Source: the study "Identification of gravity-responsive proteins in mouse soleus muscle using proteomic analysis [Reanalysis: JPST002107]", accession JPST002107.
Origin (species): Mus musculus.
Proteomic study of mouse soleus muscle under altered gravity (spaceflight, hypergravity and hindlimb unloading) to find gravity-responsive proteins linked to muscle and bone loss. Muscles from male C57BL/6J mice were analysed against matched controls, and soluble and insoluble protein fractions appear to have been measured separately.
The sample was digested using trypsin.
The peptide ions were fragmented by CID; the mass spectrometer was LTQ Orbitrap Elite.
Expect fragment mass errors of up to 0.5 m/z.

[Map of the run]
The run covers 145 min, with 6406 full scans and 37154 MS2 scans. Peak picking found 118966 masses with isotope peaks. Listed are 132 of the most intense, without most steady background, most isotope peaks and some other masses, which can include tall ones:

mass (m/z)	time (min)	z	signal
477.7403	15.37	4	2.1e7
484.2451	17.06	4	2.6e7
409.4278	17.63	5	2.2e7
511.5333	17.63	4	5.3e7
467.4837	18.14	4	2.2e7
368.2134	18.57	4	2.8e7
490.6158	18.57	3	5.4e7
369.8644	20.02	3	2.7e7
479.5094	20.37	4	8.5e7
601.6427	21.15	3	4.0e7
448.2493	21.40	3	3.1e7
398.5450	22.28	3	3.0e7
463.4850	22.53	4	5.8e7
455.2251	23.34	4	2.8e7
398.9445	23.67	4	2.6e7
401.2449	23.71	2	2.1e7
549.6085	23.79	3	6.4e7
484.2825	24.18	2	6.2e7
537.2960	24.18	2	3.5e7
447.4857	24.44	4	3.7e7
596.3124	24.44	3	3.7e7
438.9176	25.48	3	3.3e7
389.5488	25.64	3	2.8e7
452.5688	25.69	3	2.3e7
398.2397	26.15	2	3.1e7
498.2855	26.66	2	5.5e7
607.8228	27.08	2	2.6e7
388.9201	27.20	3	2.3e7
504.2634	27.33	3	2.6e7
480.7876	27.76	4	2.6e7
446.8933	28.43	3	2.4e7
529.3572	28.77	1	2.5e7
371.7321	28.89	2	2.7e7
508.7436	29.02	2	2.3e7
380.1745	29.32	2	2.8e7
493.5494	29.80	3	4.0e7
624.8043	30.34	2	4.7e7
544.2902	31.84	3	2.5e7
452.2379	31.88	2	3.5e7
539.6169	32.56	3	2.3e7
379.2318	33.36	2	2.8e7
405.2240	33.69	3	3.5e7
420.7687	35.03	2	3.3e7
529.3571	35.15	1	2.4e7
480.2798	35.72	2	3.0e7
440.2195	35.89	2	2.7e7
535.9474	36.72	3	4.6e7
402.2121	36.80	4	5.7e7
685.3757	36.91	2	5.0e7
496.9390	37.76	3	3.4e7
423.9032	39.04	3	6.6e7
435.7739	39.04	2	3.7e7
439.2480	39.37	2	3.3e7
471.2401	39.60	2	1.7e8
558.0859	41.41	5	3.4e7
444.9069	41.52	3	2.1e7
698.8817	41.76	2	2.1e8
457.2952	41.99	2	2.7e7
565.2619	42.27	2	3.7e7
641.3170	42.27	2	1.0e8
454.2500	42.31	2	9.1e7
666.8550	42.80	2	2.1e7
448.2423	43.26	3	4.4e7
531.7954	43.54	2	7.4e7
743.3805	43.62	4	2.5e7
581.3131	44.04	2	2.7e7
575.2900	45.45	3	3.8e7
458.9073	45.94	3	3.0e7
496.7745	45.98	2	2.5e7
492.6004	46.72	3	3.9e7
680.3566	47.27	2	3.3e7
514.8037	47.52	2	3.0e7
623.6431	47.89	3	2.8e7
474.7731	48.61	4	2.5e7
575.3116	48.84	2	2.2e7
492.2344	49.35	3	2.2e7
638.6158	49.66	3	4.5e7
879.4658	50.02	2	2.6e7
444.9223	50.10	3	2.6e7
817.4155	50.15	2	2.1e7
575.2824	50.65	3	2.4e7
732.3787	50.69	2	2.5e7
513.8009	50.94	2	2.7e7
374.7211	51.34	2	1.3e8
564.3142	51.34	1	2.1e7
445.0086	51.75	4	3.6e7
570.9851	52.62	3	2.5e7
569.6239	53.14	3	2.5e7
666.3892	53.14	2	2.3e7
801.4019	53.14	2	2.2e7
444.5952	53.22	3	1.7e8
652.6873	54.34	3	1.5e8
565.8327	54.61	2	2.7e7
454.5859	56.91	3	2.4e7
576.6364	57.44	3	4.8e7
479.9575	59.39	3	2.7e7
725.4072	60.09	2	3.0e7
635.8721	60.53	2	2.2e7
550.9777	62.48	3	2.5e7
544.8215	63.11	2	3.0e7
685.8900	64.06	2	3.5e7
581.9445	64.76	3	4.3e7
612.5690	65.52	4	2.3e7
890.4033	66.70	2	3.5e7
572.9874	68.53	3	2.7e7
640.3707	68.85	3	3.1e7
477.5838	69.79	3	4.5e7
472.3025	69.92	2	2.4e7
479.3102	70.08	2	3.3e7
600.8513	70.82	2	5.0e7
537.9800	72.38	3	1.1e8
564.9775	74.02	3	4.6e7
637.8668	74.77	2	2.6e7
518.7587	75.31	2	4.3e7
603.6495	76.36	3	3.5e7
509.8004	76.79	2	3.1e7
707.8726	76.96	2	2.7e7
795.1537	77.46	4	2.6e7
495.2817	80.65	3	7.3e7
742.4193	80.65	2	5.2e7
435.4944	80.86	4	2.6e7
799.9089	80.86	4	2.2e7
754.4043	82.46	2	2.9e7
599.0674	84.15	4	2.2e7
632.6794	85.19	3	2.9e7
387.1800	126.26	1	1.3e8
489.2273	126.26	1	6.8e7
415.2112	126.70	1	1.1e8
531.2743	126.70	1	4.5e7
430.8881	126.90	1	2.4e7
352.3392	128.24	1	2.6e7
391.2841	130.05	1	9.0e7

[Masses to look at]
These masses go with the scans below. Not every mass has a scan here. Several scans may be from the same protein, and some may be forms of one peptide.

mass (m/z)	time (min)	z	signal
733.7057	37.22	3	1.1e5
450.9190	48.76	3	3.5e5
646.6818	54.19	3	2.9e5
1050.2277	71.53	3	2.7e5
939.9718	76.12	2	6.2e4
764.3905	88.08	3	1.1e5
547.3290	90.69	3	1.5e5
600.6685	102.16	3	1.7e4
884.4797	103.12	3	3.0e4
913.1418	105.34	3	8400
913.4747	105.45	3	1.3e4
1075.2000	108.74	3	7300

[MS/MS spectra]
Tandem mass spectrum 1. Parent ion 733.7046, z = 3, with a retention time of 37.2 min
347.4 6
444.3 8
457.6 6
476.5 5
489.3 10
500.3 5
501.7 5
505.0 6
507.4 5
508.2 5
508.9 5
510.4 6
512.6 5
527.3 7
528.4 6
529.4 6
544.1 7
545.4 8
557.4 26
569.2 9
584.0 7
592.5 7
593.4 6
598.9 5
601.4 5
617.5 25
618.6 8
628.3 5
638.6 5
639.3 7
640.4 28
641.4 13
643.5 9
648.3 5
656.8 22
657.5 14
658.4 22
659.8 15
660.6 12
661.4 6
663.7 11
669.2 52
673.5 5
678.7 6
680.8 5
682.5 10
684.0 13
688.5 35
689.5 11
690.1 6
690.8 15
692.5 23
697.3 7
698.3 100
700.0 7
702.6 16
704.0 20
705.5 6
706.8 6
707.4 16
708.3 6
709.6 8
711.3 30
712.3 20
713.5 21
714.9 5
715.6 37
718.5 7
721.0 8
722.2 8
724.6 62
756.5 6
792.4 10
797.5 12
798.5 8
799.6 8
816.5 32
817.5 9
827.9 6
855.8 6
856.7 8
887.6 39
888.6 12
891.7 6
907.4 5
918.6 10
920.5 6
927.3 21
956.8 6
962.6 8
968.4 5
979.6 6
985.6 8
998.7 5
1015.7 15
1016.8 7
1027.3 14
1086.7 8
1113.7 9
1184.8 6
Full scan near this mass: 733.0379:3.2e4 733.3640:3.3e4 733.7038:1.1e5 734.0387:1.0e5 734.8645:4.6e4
Interpreted peaks: y3 347.4, y5 489.3, b5-H2O 510.4, y11²⁺ 544.1, b10²⁺ 557.4, y6 617.5, y6 iso1 618.6, b6-NH3 640.4, b6-NH3 iso1 641.4, y13²⁺ 643.5, y7 688.5, y7 iso1 689.5, b13²⁺ 692.5, y14²⁺ 707.4, b14²⁺ 756.5, y8 816.5, y8 iso1 817.5, y9 887.6, y9 iso1 888.6, b17²⁺ 891.7, b18²⁺ 927.3, b19²⁺ 962.6, y19²⁺ 979.6, b9 985.6, y10 1015.7, y10 iso1 1016.8, b20²⁺ 1027.3, y11 1086.7, b10 1113.7, b11 1184.8
Matches:
* LKQSAEEQAQAQAQAQAAAEK: 99%

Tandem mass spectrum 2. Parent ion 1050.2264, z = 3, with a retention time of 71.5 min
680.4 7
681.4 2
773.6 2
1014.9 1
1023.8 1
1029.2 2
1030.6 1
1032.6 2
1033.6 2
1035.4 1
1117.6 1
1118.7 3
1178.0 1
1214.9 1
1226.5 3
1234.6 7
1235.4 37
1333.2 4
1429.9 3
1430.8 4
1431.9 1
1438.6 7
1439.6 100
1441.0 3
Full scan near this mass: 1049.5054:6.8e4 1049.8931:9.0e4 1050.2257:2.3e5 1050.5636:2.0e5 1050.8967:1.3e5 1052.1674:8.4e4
Interpreted peaks: y6 680.4, y6 iso1 681.4, b7 773.6, b23²⁺ 1234.6, b25²⁺ 1333.2
Matches:
* STTLRVDQSILTGESVSVIKHTDPVPDPR selected as M+1: 90%

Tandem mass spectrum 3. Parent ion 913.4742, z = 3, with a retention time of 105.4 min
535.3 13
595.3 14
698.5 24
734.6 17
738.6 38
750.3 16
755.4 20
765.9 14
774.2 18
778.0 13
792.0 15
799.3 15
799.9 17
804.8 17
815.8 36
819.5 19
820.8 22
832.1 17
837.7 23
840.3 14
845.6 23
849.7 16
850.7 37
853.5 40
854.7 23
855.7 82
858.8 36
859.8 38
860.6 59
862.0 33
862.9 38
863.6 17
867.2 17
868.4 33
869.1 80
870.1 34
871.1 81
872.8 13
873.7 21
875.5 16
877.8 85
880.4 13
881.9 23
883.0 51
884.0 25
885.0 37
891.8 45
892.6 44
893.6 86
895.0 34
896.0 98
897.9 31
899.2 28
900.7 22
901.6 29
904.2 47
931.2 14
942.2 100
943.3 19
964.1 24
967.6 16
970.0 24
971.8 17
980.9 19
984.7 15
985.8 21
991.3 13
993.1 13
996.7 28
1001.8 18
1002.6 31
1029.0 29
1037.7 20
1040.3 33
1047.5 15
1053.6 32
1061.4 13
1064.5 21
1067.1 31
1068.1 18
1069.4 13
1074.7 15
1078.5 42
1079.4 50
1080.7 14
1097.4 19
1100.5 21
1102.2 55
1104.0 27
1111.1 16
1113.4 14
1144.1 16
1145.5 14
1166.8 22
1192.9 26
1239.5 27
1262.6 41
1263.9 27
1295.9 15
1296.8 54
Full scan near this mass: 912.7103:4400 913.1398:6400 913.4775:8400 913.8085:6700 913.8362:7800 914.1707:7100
Interpreted peaks: y4 535.3, y6 734.6, y13²⁺ 738.6, y15²⁺ 868.4, b16²⁺ 873.7, y16²⁺ 942.2, b9 or b18²⁺ 1002.6, y9 1079.4, b20²⁺ 1102.2, b11 1262.6
Matches:
* GQLTIDQVFPYPSVLSEEQAQFLK selected as M+1: 75%
* something else: 25%

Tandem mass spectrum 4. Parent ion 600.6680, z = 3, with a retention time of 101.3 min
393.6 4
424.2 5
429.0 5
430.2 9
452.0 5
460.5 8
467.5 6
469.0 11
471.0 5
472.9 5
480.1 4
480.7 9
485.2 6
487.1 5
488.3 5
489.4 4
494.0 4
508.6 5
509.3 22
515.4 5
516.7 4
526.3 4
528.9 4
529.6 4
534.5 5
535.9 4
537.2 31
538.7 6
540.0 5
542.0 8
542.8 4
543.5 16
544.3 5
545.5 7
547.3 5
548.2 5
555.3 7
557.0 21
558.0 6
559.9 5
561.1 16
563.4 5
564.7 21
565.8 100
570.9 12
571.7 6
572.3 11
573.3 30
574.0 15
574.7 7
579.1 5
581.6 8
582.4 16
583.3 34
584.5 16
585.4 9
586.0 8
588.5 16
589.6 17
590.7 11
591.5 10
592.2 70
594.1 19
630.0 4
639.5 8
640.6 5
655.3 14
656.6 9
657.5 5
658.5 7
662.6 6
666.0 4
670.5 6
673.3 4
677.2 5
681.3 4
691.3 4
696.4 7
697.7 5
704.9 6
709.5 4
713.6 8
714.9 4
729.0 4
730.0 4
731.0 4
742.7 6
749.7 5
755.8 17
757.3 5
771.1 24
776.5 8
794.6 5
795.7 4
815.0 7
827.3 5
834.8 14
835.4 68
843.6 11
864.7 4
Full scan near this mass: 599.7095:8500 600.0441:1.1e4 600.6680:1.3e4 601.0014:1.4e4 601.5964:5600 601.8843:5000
Interpreted peaks: b9²⁺ 469.0, y4 488.3, y10²⁺ 573.3, b11²⁺ 583.3, b6 655.3, b13²⁺ 713.6, b14²⁺ 771.1, b15²⁺ 835.4, y15²⁺ 843.6
Matches:
* [Carbamidomethyl]-GLKEGIPALDNFLDKL: 45%
* GLK[Carbamidomethyl]EGIPALDNFLDKL: 15%
* something else: 40%
Same sequence; the site is what is uncertain.

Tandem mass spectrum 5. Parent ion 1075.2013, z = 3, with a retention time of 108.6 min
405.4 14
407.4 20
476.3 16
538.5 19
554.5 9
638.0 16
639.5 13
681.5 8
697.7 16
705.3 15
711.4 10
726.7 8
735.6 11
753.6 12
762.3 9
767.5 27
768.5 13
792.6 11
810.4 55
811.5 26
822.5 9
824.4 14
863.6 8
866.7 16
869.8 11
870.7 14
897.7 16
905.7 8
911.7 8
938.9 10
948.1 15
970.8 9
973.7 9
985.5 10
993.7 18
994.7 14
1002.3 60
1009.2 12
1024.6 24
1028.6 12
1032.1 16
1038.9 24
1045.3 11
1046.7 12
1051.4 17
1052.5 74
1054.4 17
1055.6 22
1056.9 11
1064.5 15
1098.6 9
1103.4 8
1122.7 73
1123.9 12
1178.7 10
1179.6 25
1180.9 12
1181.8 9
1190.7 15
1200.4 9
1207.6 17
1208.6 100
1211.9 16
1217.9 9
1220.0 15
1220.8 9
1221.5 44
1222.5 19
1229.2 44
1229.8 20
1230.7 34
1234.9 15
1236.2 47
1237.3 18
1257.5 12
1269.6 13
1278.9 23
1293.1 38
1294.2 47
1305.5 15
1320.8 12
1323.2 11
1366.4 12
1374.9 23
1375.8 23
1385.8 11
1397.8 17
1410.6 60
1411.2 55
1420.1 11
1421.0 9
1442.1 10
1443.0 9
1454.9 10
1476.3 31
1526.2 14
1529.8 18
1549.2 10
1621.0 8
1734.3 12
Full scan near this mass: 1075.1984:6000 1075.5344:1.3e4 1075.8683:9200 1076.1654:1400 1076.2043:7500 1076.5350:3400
Interpreted peaks: y3 405.4, y4 476.3, y5 639.5, b7 753.6, y6 767.5, y6 iso1 768.5, y7 866.7, b17-H2O²⁺ 911.7, b18²⁺ 1002.3, b10-H2O 1046.7, b10 1064.5, y9 1122.7, y9 iso1 1123.9, b21²⁺ 1179.6, y10 1221.5, y10 iso1 1222.5, b22²⁺ 1229.2, b12 1234.9, y21²⁺ 1236.2, b23²⁺ 1293.1, b24²⁺ 1374.9, b25²⁺ 1410.6
Matches:
* THTQDAVPLTLGQE[Carbamidomethyl]FSGYVQQVQYAMVR: 25%
* [Carbamidomethyl]-THTQDAVPLTLGQEFSGYVQQVQYAMVR: 20%
* TH[Carbamidomethyl]TQDAVPLTLGQEFSGYVQQVQYAMVR: 15%
* THTQD[Carbamidomethyl]AVPLTLGQEFSGYVQQVQYAMVR: 5%
* something else: 35%
Same sequence; the site is what is uncertain.

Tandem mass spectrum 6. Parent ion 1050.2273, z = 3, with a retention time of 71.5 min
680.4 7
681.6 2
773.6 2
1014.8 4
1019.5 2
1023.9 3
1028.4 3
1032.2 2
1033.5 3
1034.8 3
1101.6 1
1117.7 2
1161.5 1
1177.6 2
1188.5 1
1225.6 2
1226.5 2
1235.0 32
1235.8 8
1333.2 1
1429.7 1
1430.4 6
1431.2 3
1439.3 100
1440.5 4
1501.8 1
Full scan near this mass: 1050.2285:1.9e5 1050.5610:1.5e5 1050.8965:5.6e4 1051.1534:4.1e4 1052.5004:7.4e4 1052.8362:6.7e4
Interpreted peaks: y6 680.4, b7 773.6, y9 1033.5, b10 1101.6, b23²⁺ 1235.0, b14 1501.8
Matches:
* STTLRVDQSILTGESVSVIKHTDPVPDPR selected as M+1: 30%
* STTLRVDQ[Deamidated]SILTGESVSVIKHTDPVPDPR: 5%
* something else: 65%

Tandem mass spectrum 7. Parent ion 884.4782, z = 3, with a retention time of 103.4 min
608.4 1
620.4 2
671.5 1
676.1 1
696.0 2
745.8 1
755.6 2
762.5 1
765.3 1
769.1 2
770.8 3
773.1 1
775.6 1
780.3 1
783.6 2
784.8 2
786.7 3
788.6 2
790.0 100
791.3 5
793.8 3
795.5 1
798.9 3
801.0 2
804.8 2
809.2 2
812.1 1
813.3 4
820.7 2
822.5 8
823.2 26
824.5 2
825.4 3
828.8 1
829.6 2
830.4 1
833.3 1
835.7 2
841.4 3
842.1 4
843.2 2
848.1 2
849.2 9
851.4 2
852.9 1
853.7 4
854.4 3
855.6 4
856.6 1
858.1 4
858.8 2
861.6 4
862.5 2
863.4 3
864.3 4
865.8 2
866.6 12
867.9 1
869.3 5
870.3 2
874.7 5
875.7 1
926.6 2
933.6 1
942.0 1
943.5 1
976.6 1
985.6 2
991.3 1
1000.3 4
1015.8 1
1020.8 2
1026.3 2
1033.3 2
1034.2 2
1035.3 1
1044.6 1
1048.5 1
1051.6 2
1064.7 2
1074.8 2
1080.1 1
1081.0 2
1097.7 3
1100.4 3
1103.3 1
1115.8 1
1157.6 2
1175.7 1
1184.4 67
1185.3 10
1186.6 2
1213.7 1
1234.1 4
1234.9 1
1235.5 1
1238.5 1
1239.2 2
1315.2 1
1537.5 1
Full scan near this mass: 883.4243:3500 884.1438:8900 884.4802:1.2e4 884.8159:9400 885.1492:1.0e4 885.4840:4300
Interpreted peaks: none made
Matches: no confident match

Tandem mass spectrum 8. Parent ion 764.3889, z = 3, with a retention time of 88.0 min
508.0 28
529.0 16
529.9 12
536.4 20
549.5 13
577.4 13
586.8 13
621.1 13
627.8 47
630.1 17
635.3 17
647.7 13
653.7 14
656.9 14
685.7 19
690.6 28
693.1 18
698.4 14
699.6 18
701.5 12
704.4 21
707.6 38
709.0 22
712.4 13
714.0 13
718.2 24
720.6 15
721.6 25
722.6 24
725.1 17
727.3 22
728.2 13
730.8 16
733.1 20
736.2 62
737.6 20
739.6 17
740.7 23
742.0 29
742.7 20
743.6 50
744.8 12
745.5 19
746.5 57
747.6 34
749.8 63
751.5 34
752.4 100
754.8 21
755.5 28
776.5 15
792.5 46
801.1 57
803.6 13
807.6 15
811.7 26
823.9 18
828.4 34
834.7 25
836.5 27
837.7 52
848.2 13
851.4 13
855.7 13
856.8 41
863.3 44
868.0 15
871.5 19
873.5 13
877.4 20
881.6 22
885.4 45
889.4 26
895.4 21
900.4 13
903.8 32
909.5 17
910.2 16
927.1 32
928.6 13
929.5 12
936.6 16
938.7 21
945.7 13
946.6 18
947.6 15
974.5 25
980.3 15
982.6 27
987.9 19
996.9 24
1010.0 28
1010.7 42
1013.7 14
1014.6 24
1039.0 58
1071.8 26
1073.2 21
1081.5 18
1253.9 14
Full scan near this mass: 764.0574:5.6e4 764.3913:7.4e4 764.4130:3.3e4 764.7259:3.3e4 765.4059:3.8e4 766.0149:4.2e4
Interpreted peaks: y10²⁺ 536.4, y5 577.4, y6 690.6, y14²⁺ 721.6, y15²⁺ 749.8, b14-H2O²⁺ 792.5, b14²⁺ 801.1, y7 803.6, y17²⁺ 903.8, y9 1014.6, b19²⁺ 1073.2
Matches:
* K[Carboxymethyl]IWC[Carbamidomethyl]FGPDGTGPNILTDITK: 35%
* something else: 65%

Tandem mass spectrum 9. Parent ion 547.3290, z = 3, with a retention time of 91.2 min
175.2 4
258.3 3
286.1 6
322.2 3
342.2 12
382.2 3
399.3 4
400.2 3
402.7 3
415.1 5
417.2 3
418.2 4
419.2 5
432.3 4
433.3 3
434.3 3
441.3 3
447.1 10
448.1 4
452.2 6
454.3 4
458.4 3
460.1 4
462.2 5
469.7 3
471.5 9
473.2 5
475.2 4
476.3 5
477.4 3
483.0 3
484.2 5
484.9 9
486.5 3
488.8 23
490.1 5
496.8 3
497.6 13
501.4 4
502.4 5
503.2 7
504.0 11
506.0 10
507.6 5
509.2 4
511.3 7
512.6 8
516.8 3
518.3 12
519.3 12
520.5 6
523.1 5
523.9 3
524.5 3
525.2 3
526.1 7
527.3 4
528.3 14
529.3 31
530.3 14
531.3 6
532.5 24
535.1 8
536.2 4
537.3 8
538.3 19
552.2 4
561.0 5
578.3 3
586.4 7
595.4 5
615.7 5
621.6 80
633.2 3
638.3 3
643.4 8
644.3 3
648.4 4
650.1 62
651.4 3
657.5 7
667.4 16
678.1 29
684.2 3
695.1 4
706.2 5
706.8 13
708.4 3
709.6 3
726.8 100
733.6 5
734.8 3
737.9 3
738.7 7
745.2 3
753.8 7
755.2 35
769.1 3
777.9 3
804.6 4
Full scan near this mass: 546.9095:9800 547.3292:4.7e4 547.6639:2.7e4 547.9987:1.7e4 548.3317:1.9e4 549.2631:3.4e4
Interpreted peaks: y1 175.2, y13³⁺ 484.9, b9²⁺ 528.3, y4 529.3, y4 iso1 530.3, y5 586.4, b5 595.4, y11²⁺ 621.6, y12²⁺ 678.1, b6 708.4, y13²⁺ 726.8, y7 804.6
Matches:
* [Carbamidomethyl]-MPIPVIQAFGILKR: 50%
* M[Carbamidomethyl]PIPVIQAFGILKR: 20%
* something else: 30%
Same sequence; the site is what is uncertain.

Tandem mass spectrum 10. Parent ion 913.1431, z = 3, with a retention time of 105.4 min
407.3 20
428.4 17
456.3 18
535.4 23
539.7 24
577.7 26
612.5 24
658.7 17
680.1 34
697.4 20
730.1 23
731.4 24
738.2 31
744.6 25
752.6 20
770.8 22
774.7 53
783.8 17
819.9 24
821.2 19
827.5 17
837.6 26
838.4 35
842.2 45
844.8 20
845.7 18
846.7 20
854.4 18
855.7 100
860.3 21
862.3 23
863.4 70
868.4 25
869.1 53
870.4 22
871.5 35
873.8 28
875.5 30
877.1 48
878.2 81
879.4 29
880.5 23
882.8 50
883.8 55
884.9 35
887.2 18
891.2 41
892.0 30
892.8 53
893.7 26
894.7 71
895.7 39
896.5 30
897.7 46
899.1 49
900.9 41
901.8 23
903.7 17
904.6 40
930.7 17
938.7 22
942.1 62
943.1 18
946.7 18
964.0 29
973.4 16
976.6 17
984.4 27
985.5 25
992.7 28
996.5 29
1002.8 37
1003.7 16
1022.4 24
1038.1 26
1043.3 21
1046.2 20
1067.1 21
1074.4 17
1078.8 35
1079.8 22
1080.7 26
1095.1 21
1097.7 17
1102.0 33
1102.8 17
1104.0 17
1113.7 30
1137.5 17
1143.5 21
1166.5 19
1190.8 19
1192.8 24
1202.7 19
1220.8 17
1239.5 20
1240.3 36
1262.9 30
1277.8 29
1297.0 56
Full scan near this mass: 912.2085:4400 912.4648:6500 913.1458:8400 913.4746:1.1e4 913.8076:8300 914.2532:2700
Interpreted peaks: y3 407.3, y4 535.4, b8-H2O 837.6, b8 855.7, y7 863.4, b16²⁺ 873.8, y16²⁺ 942.1, y8 992.7, b9 or b18²⁺ 1002.8, b21²⁺ 1166.5, y10 1192.8, b11 1262.9
Matches:
* GQLTIDQVFPYPSVLSEEQAQFLK: 90%

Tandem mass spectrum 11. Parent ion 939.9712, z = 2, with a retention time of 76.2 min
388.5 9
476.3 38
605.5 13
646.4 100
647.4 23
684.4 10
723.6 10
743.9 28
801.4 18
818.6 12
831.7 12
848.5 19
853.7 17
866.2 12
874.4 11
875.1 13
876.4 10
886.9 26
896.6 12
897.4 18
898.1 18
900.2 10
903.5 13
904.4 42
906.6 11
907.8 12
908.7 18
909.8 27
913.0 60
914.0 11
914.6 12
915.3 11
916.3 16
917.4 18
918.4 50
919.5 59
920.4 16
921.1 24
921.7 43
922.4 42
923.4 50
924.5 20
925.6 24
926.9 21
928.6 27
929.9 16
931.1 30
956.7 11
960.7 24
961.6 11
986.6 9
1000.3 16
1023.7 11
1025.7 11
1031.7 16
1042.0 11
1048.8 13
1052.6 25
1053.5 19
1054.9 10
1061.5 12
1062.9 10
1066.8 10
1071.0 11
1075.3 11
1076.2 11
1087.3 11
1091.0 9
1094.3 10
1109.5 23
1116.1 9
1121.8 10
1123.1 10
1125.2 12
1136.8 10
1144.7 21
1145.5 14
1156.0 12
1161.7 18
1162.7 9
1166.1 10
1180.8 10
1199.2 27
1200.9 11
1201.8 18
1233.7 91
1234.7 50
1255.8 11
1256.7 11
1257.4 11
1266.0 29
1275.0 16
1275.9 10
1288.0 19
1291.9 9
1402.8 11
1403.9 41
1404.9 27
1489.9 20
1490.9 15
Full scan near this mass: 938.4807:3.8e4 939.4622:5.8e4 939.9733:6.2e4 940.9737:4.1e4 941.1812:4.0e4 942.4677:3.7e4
Interpreted peaks: y4 or b3 476.3, b4 605.5, y6 646.4, y6 iso1 647.4, b6 831.7, y8 848.5, y9 919.5, y9 iso1 920.4, prec-H2O²⁺ 931.1, b7 960.7, b7 iso1 961.6, y10 1048.8, y11 1161.7, y11 iso1 1162.7, b10 1233.7, b10 iso1 1234.7, y12 1275.0, y12 iso1 1275.9, y13 1403.9, y13 iso1 1404.9
Matches:
* [Carbamidomethyl]-RFDEILEASDGIMVAR: 25%
* RFDE[Carbamidomethyl]ILEASDGIMVAR: 20%
* RFD[Carbamidomethyl]EILEASDGIMVAR: 15%
* something else: 40%
Same sequence; the site is what is uncertain.

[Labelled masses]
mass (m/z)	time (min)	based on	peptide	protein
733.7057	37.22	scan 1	LKQSAEEQAQAQAQAQAAAEK	Plec
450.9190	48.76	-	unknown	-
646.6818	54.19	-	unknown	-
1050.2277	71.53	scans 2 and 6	STTLRVDQSILTGESVSVIKHTDPVPDPR selected as M+1	Atp2a1 (or a close relative)
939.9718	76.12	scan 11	[Carbamidomethyl]-RFDEILEASDGIMVAR (only a guess)	Pkm, if the peptide is right
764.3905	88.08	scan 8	K[Carboxymethyl]IWC[Carbamidomethyl]FGPDGTGPNILTDITK (only a guess)	Eef2, if the peptide is right
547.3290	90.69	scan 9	[Carbamidomethyl]-MPIPVIQAFGILKR (uncertain)	Fh, if the peptide is right
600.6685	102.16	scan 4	[Carbamidomethyl]-GLKEGIPALDNFLDKL (only a guess)	Eef2, if the peptide is right
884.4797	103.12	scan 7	unknown	-
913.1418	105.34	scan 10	GQLTIDQVFPYPSVLSEEQAQFLK	Acadvl
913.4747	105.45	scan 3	GQLTIDQVFPYPSVLSEEQAQFLK selected as M+1 (uncertain)	Acadvl, if the peptide is right
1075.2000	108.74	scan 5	THTQDAVPLTLGQE[Carbamidomethyl]FSGYVQQVQYAMVR (only a guess)	Fh, if the peptide is right